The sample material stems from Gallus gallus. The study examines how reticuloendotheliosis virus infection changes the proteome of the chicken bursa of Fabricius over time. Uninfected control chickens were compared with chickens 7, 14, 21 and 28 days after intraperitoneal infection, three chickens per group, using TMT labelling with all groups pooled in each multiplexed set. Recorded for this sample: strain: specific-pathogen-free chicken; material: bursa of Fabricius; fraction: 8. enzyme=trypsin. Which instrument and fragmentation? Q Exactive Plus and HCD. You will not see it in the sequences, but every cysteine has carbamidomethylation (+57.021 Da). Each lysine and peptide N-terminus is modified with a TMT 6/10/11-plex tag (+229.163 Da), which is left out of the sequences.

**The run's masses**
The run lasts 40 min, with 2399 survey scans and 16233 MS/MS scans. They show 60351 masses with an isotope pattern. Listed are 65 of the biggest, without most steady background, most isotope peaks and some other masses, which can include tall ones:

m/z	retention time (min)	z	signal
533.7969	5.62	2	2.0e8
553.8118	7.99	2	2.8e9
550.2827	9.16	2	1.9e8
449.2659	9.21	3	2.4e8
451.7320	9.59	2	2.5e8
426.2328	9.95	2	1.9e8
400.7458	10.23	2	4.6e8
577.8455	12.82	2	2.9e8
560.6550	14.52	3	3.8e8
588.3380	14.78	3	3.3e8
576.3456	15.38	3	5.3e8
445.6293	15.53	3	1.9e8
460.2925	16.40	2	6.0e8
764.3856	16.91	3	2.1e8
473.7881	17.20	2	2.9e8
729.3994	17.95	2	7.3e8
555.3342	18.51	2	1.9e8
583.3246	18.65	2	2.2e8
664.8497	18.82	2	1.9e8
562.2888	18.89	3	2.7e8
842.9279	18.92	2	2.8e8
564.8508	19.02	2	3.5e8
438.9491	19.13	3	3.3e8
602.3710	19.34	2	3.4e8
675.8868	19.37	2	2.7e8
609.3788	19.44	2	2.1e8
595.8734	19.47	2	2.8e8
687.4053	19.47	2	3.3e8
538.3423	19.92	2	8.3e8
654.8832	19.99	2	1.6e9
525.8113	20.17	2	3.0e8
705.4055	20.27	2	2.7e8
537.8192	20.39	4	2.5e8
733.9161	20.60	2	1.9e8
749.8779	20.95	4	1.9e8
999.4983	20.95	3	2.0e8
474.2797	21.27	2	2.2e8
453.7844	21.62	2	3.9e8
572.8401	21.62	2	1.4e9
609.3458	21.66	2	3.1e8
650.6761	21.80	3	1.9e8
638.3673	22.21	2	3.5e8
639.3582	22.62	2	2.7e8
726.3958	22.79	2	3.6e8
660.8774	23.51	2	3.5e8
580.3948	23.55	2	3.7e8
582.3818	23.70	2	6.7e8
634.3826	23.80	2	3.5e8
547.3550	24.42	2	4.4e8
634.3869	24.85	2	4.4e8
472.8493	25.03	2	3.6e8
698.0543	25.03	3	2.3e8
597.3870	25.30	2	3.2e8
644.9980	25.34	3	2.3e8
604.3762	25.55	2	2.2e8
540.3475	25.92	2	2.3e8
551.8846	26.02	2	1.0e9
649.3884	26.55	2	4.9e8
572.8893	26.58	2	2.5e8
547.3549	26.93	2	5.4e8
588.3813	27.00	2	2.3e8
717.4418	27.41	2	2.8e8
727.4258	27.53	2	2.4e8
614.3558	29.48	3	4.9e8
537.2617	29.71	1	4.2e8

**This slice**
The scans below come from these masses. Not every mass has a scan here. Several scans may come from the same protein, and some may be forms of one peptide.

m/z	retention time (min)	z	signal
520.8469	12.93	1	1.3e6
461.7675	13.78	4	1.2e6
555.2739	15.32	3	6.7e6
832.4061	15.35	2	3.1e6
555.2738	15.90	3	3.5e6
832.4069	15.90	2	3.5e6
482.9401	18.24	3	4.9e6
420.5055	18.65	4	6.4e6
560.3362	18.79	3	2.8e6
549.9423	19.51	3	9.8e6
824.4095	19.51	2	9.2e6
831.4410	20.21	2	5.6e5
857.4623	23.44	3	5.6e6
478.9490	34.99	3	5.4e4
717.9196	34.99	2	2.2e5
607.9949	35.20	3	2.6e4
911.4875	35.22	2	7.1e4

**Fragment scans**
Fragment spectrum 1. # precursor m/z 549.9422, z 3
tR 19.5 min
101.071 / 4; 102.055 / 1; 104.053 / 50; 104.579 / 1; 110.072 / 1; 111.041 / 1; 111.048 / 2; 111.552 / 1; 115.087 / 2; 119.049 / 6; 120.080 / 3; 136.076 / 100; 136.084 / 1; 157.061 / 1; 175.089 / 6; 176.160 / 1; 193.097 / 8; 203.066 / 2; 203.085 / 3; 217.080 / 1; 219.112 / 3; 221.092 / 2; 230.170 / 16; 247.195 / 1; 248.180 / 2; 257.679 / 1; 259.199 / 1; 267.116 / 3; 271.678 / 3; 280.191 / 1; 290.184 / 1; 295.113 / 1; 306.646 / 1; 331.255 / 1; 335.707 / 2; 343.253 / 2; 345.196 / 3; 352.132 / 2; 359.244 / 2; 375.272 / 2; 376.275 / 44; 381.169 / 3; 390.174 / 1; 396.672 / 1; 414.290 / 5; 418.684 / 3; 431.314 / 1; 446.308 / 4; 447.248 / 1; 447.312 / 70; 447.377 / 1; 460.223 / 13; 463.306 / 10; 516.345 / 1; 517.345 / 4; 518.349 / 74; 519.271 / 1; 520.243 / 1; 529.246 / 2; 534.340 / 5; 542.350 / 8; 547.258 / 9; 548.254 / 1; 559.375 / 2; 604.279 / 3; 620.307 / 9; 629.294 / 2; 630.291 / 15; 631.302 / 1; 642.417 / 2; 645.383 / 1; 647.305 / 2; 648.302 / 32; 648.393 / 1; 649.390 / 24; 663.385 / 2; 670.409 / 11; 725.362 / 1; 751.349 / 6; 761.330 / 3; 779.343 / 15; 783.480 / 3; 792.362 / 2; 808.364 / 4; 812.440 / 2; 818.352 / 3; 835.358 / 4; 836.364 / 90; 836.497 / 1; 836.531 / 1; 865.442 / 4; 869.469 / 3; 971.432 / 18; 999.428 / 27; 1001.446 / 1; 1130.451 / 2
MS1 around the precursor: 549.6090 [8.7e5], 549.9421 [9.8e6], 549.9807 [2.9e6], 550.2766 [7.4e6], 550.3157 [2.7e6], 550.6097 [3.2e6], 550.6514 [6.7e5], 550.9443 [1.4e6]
Peaks accounted for: 104.05 (immonium M), 136.08 (immonium Y), 175.09 (internal MA-28), 193.10 (internal GY-28), 203.07 (internal N[Deamidated]S), 203.09 (internal MA), 221.09 (internal GY), 230.17 (intact tag), 267.12 (internal YM-28), 295.11 (internal YM), 345.20 (b1), 352.13 (internal MGY), 359.24 (y1-17), 376.28 (y1), 447.31 (y2), 460.22 (b2), 518.35 (y3), 529.25 (b3-18), 547.26 (b3), 620.31 (a4), 630.29 (b4-18), 648.30 (b4), 649.39 (y4), 751.35 (a5), 761.33 (b5-18), 779.34 (b5), 808.36 (a6), 818.35 (b6-18), 836.36 (b6), 869.47 (y6), 971.43 (a7), 999.43 (b7)
Best hit: DN[Deamidated]STMGYMAAK
Match confidence: 99%

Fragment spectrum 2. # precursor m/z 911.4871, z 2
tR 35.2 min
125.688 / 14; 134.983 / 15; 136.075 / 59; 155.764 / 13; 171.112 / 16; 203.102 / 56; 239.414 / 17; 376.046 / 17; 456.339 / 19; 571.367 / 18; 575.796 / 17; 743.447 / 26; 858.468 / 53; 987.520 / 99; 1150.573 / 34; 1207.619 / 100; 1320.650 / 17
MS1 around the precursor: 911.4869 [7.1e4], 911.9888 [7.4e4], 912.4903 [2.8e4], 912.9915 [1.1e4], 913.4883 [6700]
Peaks accounted for: 136.08 (immonium Y), 171.11 (internal GL), 203.10 (y2), 456.34 (b2), 571.37 (b3), 743.45 (b5), 858.47 (b6), 987.52 (b7), 1150.57 (b8), 1207.62 (b9)
Best hit: ILDTADEYGLLSVPS
Match confidence: 99%

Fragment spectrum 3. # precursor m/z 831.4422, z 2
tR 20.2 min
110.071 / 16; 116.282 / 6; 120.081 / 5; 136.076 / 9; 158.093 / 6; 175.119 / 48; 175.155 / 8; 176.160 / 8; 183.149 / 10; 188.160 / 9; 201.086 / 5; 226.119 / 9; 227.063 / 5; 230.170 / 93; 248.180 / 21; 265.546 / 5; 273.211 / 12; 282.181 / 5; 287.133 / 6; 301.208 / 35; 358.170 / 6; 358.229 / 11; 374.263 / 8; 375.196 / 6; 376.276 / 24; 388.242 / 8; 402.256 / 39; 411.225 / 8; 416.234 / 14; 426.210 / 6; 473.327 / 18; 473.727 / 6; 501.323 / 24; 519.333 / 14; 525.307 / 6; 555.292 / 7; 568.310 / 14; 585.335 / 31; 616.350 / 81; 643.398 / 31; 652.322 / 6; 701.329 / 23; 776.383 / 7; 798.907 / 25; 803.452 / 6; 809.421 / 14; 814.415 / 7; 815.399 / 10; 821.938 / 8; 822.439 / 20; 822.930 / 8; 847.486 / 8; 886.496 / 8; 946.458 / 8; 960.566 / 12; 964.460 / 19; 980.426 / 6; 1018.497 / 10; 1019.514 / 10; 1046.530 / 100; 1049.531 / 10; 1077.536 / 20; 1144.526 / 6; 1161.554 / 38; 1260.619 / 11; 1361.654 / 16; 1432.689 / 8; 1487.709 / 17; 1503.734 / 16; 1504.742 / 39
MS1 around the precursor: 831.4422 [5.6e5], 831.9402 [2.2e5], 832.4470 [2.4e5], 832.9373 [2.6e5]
Peaks accounted for: 158.09 (y1-17), 175.12 (y1), 201.09 (internal AE), 230.17 (intact tag), 273.21 (a1), 282.18 (internal PIA), 287.13 (y2-17), 301.21 (b1), 358.17 (y3-17), 374.26 (a2), 375.20 (y3), 402.26 (b2), 411.23 (internal PIAE), 473.33 (a3), 501.32 (b3), 568.31 (y5-17), 585.34 (y5), 616.35 (b4), 776.38 (b5), 822.44 (p-18(2+)), 822.93 (p-17(2+)), 886.50 (y8), 946.46 (b7-18), 964.46 (b7), 1046.53 (y9), 1077.54 (b8), 1144.53 (y10-17), 1161.55 (y10), 1260.62 (y11), 1361.65 (y12)
Best hit: ATVN[Deamidated]CSTIPIAER
Match confidence: 99%

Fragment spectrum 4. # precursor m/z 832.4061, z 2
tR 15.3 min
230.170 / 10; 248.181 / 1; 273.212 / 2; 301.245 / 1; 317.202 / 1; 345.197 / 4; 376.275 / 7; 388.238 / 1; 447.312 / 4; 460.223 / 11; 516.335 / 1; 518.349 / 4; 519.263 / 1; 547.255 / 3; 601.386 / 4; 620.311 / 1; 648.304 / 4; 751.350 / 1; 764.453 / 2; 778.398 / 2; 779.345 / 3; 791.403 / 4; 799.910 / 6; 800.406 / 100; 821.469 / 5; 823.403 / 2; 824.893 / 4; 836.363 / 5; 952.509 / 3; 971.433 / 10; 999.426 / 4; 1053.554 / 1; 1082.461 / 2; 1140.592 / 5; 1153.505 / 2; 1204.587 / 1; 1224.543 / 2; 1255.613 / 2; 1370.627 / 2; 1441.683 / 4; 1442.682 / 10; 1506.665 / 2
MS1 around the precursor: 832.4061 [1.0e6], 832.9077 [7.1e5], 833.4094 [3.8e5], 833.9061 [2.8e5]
Relative to scan 1, the neutral mass is about 15.99 Da heavier. The peaks in common include scan 1's b3, b4, b5, b6, b7, y1, y2 and y3.
Peaks accounted for: 230.17 (intact tag), 317.20 (a1), 345.20 (b1), 376.28 (y1), 447.31 (y2), 460.22 (b2), 518.35 (y3), 519.26 (a3), 547.26 (b3), 601.39 (y4-64), 620.31 (a4), 648.30 (b4), 751.35 (a5), 764.45 (y5-64), 779.35 (b5), 800.41 (p-64(2+)), 821.47 (y6-64), 823.40 (p-18(2+)), 836.36 (b6), 952.51 (y7-64), 971.43 (a7), 999.43 (b7), 1053.55 (y8-64), 1082.46 (b8-64), 1140.59 (y9-64), 1153.51 (b9-64), 1204.59 (y9), 1224.54 (b10-64), 1255.61 (y10-64)
Best hit: DN[Deamidated]STMGYM[Oxidation]AAK
Match confidence: 99%

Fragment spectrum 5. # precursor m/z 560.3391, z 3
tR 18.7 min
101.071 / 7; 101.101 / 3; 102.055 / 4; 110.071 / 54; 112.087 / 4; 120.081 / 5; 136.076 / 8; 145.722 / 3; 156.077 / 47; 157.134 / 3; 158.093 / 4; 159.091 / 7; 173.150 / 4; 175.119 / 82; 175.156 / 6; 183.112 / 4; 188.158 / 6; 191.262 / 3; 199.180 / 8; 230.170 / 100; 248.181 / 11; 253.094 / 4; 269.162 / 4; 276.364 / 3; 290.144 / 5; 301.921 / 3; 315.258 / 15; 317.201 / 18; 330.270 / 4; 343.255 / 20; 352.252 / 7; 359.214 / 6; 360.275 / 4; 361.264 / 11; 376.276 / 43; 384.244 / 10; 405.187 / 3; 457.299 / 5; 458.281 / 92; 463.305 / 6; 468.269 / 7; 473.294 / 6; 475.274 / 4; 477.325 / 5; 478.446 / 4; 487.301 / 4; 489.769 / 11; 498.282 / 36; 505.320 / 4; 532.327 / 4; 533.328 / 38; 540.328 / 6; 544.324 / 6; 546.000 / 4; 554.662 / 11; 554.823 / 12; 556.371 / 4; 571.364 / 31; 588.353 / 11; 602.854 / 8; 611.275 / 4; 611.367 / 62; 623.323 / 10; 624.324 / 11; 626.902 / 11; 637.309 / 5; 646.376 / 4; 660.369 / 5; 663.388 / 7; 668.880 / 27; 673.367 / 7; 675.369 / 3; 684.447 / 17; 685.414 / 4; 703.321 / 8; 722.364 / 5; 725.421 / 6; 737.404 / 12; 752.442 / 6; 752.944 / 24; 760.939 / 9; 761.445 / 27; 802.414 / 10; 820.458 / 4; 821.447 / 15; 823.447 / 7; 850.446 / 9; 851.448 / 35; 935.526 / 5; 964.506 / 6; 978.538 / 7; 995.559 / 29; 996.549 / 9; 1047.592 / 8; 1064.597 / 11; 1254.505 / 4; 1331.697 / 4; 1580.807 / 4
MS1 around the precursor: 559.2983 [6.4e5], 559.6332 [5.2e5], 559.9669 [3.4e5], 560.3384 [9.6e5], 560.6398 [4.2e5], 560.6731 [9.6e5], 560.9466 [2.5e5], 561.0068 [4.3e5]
Peaks accounted for: 110.07 (immonium H), 112.09 (immonium R-17), 158.09 (y1-17), 175.12 (y1), 230.17 (intact tag), 253.09 (internal HD), 290.14 (y2), 315.26 (a1), 343.26 (b1), 458.28 (b2), 489.77 (y6-17(2+)), 498.28 (y6(2+)), 554.66 (p-17(3+)), 554.82 (y7(2+)), 571.36 (b3), 602.85 (y8-17(2+)), 611.37 (y8(2+)), 626.90 (b7(2+)), 660.37 (y9-17(2+)), 668.88 (y9(2+)), 684.45 (b4), 752.94 (b9(2+)), 821.45 (internal PNKHD), 978.54 (y6-17), 995.56 (y6)
Best hit: IN[Deamidated]LIPNKHDR
Match confidence: 99%

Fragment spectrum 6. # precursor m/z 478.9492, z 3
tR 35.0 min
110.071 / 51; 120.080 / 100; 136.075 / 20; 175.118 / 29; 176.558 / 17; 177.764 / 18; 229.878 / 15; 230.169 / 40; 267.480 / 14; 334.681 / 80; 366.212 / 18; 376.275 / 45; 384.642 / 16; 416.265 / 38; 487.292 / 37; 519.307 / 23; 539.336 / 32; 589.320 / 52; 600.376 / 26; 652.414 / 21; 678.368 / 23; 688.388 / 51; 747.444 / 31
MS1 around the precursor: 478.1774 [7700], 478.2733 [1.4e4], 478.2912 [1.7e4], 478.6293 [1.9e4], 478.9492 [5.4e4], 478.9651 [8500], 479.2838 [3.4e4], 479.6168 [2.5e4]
Peaks accounted for: 120.08 (immonium F), 175.12 (y1), 230.17 (intact tag), 416.27 (y3), 487.29 (y4), 589.32 (b3), 600.38 (y5), 688.39 (b4), 747.44 (y6)
Best hit: VMEVFLAQLR
Match confidence: 99%

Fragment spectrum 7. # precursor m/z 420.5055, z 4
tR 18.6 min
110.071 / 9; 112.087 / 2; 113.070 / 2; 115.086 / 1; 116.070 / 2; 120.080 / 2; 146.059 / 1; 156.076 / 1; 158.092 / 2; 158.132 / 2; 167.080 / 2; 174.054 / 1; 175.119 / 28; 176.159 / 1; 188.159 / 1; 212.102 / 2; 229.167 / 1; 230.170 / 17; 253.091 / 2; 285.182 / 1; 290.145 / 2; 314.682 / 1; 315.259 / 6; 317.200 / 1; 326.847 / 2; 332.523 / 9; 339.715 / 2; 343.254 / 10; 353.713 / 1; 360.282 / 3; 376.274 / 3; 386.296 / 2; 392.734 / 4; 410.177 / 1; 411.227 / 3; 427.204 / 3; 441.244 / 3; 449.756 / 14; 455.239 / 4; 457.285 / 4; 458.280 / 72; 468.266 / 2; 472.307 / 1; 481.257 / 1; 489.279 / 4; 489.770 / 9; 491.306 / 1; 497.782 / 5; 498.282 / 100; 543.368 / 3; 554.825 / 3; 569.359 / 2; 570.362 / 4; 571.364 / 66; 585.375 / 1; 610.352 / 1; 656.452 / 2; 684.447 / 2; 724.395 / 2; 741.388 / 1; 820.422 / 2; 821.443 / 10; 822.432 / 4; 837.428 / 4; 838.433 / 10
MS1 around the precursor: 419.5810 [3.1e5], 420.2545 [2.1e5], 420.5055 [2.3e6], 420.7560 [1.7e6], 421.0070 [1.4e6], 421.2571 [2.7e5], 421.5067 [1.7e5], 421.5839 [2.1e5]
Same neutral mass as scan 5, at another charge and at about the same time. The peaks in common include that scan's b1, b2, b3, b4, y1, y2, y6(2+) and y7(2+).
Peaks accounted for: 110.07 (immonium H), 112.09 (immonium R-17), 158.09 (y1-17), 175.12 (y1), 212.10 (internal PN), 230.17 (intact tag), 253.09 (internal HD), 290.15 (y2), 315.26 (a1), 332.52 (y6(3+)), 343.25 (b1), 392.73 (y4(2+)), 410.18 (y3-17), 427.20 (y3), 441.24 (y5-17(2+)), 449.76 (y5(2+)), 458.28 (b2), 472.31 (internal NK), 489.28 (y6-18(2+)), 489.77 (y6-17(2+)), 498.28 (y6(2+)), 543.37 (a3), 554.83 (y7(2+)), 569.36 (internal PNK), 571.36 (b3), 610.35 (internal KHD), 656.45 (a4), 684.45 (b4), 724.40 (internal NKHD), 821.44 (internal PNKHD)
Best hit: IN[Deamidated]LIPNKHDR
Match confidence: 99%

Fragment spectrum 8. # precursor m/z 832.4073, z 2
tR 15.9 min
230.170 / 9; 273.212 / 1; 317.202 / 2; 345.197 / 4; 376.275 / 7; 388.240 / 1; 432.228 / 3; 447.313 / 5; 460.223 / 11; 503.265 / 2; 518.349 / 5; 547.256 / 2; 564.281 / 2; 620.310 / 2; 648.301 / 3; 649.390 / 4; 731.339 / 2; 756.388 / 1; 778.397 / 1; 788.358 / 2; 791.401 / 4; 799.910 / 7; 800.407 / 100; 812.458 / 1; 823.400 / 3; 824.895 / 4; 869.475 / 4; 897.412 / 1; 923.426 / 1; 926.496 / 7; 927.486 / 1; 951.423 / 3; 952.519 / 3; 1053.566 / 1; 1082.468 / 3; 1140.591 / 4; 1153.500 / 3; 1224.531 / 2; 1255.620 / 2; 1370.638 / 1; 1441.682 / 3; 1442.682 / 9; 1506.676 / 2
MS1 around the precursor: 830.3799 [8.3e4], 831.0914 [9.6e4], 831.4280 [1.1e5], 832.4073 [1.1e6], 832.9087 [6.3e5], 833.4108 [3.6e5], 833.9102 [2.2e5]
The same precursor as scan 4. A modification may sit on another residue here, which would move the fragments between the two sites. The peaks in common include that scan's b1, b2, b3, b4, y1, y2 and y3.
Peaks accounted for: 230.17 (intact tag), 317.20 (a1), 345.20 (b1), 376.28 (y1), 432.23 (a2), 447.31 (y2), 460.22 (b2), 518.35 (y3), 547.26 (b3), 620.31 (a4), 648.30 (b4), 649.39 (y4), 731.34 (b5-64), 788.36 (b6-64), 800.41 (p-64(2+)), 812.46 (y5), 823.40 (p-18(2+)), 869.48 (y6), 951.42 (b7-64), 1053.57 (y8-64), 1082.47 (b8-64), 1140.59 (y9-64), 1153.50 (b9-64), 1224.53 (b10-64), 1255.62 (y10-64)
Best hit: DN[Deamidated]STM[Oxidation]GYMAAK
Match confidence: 99%

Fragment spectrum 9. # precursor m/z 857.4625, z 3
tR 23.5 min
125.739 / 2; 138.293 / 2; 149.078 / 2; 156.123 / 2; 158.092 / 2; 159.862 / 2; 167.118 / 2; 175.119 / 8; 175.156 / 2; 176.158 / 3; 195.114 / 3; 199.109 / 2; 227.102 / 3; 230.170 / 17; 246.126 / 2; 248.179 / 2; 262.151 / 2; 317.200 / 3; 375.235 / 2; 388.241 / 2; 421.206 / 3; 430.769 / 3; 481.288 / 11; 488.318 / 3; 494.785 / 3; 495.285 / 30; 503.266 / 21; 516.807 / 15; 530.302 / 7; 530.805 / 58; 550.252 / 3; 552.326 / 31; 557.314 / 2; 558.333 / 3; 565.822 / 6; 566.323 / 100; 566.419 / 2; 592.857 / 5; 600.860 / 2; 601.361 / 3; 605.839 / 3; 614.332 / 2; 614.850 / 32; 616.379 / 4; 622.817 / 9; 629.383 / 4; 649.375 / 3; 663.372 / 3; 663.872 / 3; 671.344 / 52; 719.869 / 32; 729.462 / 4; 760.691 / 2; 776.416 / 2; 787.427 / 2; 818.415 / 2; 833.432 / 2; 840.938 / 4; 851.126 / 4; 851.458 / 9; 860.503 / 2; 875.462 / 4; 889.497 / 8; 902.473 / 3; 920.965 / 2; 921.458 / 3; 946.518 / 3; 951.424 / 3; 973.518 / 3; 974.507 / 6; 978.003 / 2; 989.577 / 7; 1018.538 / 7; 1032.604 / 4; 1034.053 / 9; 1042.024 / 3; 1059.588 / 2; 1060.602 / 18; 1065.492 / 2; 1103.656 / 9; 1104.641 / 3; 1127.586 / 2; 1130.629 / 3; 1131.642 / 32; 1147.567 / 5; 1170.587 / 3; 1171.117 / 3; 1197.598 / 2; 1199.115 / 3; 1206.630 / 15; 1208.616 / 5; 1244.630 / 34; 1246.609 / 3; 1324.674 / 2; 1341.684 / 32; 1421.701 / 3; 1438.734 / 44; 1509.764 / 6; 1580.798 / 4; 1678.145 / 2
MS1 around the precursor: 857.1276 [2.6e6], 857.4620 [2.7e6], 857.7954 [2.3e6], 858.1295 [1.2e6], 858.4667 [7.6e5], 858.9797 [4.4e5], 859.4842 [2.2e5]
Peaks accounted for: 158.09 (y1-17), 167.12 (internal PP-28), 175.12 (y1), 195.11 (internal PP), 199.11 (internal PE-28), 227.10 (internal PE), 230.17 (intact tag), 262.15 (y2), 317.20 (b1), 375.24 (y3), 388.24 (b2), 421.21 (internal PPPE), 430.77 (b4(2+)), 488.32 (y4), 495.29 (b5(2+)), 503.27 (b3), 530.81 (b6(2+)), 550.25 (internal PPPEE), 557.31 (b7-18(2+)), 566.32 (b7(2+)), 605.84 (b8-18(2+)), 614.85 (b8(2+)), 616.38 (y5), 622.82 (y10(2+)), 629.38 (internal KEAA), 663.37 (b9(2+)), 663.87 (b9(2+) iso1), 671.34 (y11(2+)), 719.87 (y12(2+)), 729.46 (y6), 776.42 (b11(2+)), 840.94 (b12(2+)), 851.13 (p-18(3+)), 851.46 (p-17(3+)), 889.50 (y7), 920.97 (b13(2+)), 989.58 (b5), 1018.54 (y8), 1032.60 (a6), 1034.05 (y16(2+)), 1060.60 (b6), 1131.64 (b7), 1147.57 (y9), 1244.63 (y10), 1324.67 (y11-17), 1341.68 (y11), 1421.70 (y12-17), 1438.73 (y12), 1509.76 (y13), 1580.80 (y14)
Best hit: SADKEAAPPPEECLQLLSR as its M+1 isotope
Match confidence: 99%

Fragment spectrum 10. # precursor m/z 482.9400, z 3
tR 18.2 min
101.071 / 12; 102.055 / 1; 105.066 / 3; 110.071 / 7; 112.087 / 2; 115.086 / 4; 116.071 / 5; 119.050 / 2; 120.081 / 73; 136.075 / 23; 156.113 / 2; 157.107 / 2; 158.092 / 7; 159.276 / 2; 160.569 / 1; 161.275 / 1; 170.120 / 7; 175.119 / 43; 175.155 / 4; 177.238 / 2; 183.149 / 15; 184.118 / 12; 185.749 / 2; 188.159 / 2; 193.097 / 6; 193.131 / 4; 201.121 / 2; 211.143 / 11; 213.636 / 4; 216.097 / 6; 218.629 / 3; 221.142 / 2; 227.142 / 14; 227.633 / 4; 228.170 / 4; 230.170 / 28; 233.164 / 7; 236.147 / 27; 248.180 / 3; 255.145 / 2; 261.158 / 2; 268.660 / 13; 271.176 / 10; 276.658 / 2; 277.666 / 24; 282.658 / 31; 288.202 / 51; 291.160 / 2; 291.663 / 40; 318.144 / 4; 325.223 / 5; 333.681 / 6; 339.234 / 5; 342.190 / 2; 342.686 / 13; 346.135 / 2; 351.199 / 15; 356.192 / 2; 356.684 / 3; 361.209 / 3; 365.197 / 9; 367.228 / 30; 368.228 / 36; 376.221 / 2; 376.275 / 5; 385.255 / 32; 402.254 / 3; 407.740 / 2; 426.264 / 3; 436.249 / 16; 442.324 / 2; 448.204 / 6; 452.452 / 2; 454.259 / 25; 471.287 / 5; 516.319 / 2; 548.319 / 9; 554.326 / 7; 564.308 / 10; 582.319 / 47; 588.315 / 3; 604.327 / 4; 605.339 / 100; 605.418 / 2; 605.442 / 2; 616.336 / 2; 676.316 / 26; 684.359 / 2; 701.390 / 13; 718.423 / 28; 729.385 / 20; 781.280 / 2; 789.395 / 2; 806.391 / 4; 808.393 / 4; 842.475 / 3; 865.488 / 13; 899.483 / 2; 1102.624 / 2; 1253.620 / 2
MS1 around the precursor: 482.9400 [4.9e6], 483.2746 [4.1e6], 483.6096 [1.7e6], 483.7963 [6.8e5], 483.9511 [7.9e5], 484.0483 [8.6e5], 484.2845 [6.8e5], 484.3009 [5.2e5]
Peaks accounted for: 101.07 (immonium Q), 110.07 (immonium H), 112.09 (immonium R-17), 120.08 (immonium F), 136.08 (immonium Y), 157.11 (y1-18), 158.09 (y1-17), 175.12 (y1), 183.15 (internal PI-28), 184.12 (b1(2+)), 193.13 (y3(2+)), 211.14 (internal PI), 216.10 (internal SQ), 218.63 (b2-18(2+)), 227.63 (b2(2+)), 230.17 (intact tag), 233.16 (internal FI-28), 261.16 (internal FI), 271.18 (y2-17), 282.66 (b3-18(2+)), 288.20 (y2), 291.66 (b3(2+)), 318.14 (internal GYP), 339.23 (a1), 351.20 (y6-17(2+)), 356.19 (b4-18(2+)), 356.68 (b4-17(2+)), 365.20 (b4(2+)), 367.23 (b1), 368.23 (y3-17), 385.26 (y3), 426.26 (a2), 436.25 (b2-18), 454.26 (b2), 548.32 (y4), 554.33 (a3), 564.31 (b3-18), 582.32 (b3), 588.32 (y5-17), 605.34 (y5), 701.39 (y6-17), 718.42 (y6), 729.39 (b4), 842.48 (b5), 865.49 (y7)
Best hit: HSQFIGYPIR
Match confidence: 99%

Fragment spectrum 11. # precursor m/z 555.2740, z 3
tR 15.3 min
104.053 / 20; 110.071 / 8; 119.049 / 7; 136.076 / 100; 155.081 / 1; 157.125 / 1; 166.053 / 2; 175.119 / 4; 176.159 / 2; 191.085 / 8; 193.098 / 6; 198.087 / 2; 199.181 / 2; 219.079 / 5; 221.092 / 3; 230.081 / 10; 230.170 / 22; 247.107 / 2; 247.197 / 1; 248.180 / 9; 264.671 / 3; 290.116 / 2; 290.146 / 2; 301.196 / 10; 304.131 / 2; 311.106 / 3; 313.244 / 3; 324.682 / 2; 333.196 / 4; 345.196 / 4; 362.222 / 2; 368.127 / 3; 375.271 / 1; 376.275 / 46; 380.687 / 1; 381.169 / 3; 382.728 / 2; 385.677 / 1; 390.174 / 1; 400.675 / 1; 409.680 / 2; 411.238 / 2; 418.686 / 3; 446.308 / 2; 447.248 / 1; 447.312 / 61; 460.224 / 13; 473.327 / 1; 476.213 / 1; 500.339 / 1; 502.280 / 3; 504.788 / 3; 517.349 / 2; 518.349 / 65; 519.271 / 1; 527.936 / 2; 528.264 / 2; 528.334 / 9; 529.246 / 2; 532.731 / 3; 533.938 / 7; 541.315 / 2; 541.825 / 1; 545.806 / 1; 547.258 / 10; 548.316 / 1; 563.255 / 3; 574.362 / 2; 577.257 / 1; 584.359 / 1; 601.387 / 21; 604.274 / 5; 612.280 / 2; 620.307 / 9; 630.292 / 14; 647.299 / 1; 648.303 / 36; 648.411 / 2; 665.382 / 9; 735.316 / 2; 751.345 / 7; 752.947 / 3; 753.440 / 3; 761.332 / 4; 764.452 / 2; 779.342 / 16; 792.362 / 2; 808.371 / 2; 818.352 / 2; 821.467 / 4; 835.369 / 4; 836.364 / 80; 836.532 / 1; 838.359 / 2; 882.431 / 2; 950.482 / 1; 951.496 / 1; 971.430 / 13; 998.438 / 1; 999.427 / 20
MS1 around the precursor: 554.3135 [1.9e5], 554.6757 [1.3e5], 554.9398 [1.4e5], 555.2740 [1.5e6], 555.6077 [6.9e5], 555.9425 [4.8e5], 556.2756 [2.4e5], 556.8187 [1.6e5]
Same neutral mass as scan 8, at another charge. A modification may sit on another residue here, which would move the fragments between the two sites. Shared peaks include scan 8's b1, b2, b3, b4, y1, y2 and y3.
Peaks accounted for: 104.05 (immonium M), 136.08 (immonium Y), 191.09 (internal M[Oxidation]A-28), 193.10 (internal GY-28), 219.08 (internal M[Oxidation]A), 221.09 (internal GY), 230.17 (intact tag), 290.12 (internal TMG), 301.20 (y4-64(2+)), 311.11 (internal YM[Oxidation]), 324.68 (y4-17(2+)), 333.20 (y4(2+)), 345.20 (b1), 368.13 (internal GYM[Oxidation]), 376.28 (y1), 447.31 (y2), 460.22 (b2), 500.34 (y3-18), 518.35 (y3), 529.25 (b3-18), 533.94 (p-64(3+)), 547.26 (b3), 601.39 (y4-64), 620.31 (a4), 630.29 (b4-18), 648.30 (b4), 665.38 (y4), 751.35 (a5), 761.33 (b5-18), 764.45 (y5-64), 779.34 (b5), 808.37 (a6), 818.35 (b6-18), 821.47 (y6-64), 836.36 (b6), 971.43 (a7), 999.43 (b7)
Best hit: DN[Deamidated]STMGYM[Oxidation]AAK
Match confidence: 99%

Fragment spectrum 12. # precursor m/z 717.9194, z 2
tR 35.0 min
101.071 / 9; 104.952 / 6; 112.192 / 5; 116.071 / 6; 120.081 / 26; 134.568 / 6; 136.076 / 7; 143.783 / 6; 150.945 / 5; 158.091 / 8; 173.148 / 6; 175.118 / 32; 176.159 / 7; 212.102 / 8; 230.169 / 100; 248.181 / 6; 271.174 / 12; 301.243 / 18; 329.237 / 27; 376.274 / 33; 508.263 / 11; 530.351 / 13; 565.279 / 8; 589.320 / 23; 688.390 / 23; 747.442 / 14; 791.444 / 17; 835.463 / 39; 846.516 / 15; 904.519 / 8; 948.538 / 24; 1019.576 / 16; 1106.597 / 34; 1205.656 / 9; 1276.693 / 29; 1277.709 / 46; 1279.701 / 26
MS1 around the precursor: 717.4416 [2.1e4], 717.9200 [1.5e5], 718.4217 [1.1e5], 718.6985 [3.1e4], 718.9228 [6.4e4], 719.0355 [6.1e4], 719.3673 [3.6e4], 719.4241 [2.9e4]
The same neutral mass as scan 6, in a different charge state and at about the same time. Recurring here: that scan's b3, b4, y1 and y6.
Peaks accounted for: 101.07 (immonium Q), 120.08 (immonium F), 158.09 (y1-17), 175.12 (y1), 230.17 (intact tag), 271.17 (y2-17), 301.24 (a1), 329.24 (b1), 589.32 (b3), 688.39 (b4), 747.44 (y6), 835.46 (b5), 846.52 (y7), 948.54 (b6), 1019.58 (b7), 1106.60 (y9)
Best hit: VMEVFLAQLR
Match confidence: 99%

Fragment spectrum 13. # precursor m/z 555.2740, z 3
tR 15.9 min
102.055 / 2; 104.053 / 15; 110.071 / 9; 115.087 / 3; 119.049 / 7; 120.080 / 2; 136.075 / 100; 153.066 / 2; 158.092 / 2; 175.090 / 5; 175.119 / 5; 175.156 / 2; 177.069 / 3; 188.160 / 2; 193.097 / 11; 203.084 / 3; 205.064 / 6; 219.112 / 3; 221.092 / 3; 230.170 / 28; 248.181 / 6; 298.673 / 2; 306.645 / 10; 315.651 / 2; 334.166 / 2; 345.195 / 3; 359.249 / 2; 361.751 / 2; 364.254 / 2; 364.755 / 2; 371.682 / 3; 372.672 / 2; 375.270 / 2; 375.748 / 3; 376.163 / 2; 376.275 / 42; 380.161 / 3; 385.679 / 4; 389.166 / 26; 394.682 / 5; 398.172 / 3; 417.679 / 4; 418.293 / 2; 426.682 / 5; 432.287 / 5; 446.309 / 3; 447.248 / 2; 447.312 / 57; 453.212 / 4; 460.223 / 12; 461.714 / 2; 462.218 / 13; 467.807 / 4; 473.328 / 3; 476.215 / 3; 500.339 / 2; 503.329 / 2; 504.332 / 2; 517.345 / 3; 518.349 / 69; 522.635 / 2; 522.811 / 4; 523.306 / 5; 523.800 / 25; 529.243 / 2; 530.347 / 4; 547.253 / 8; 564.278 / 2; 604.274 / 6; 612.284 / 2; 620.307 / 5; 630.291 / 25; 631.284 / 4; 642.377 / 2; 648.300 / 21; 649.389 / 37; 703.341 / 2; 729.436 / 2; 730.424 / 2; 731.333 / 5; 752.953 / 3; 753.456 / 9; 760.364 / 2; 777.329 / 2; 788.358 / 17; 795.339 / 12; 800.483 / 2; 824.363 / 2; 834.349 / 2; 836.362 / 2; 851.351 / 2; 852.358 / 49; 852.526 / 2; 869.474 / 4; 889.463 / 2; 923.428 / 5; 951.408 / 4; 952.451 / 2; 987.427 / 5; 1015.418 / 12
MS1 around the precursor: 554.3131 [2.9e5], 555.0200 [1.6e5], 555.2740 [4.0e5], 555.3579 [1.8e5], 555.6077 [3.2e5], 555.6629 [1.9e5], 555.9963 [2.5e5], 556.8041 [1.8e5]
Same precursor as scan 11. A modification may sit on another residue here, which would move the fragments between the two sites. The peaks in common include that scan's b1, b2, b3, b4, y1, y2 and y3.
Peaks accounted for: 104.05 (immonium M), 136.08 (immonium Y), 175.09 (internal MA-28), 177.07 (internal M[Oxidation]G-28), 193.10 (internal GY-28), 203.08 (internal MA), 205.06 (internal M[Oxidation]G), 221.09 (internal GY), 230.17 (intact tag), 345.20 (b1), 359.25 (y1-17), 376.28 (y1), 447.31 (y2), 460.22 (b2), 500.34 (y3-18), 518.35 (y3), 529.24 (b3-18), 547.25 (b3), 620.31 (a4), 630.29 (b4-18), 648.30 (b4), 649.39 (y4), 777.33 (b5-18), 788.36 (b6-64), 795.34 (b5), 824.36 (a6), 834.35 (b6-18), 852.36 (b6), 869.47 (y6), 987.43 (a7), 1015.42 (b7)
Best hit: DN[Deamidated]STM[Oxidation]GYMAAK
Match confidence: 99%

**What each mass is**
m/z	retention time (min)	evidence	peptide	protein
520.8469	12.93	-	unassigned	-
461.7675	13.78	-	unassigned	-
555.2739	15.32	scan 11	DN[Deamidated]STMGYM[Oxidation]AAK	HSP90AA1
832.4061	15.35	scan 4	DN[Deamidated]STMGYM[Oxidation]AAK	HSP90AA1
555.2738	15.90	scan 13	DN[Deamidated]STM[Oxidation]GYMAAK	HSP90AA1
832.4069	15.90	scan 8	DN[Deamidated]STM[Oxidation]GYMAAK	HSP90AA1
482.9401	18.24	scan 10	HSQFIGYPIR	HSP90AA1
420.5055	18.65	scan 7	IN[Deamidated]LIPNKHDR	HSP90AA1
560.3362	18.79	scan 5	IN[Deamidated]LIPNKHDR	HSP90AA1
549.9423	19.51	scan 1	DN[Deamidated]STMGYMAAK	HSP90AA1
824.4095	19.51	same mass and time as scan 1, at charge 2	DN[Deamidated]STMGYMAAK	HSP90AA1
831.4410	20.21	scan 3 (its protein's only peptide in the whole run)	ATVN[Deamidated]CSTIPIAER	NUP88 (rests on one peptide)
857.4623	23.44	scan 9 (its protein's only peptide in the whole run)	SADKEAAPPPEECLQLLSR as its M+1 isotope	NUP88 (rests on one peptide)
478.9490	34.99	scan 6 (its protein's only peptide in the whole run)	VMEVFLAQLR	PIGS (rests on one peptide)
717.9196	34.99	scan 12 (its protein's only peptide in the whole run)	VMEVFLAQLR	PIGS (rests on one peptide)
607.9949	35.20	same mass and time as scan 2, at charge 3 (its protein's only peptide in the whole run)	ILDTADEYGLLSVPS	ERLEC1 (rests on one peptide)
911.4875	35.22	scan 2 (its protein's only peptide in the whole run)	ILDTADEYGLLSVPS	ERLEC1 (rests on one peptide)

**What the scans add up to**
- Scans 1, 4, 5, 7, 8, 10, 11 and 13: 3 peptides of Heat shock protein HSP 90-alpha (HSP90AA1, P11501). These scans cover residues 77-86, 209-218 and 617-627 of its 728 residues.
- Scans 3 and 9: 2 peptides of Nucleoporin 88 (NUP88, A0A8V1AL56). These scans cover residues 132-144 and 530-548 of its 722 residues.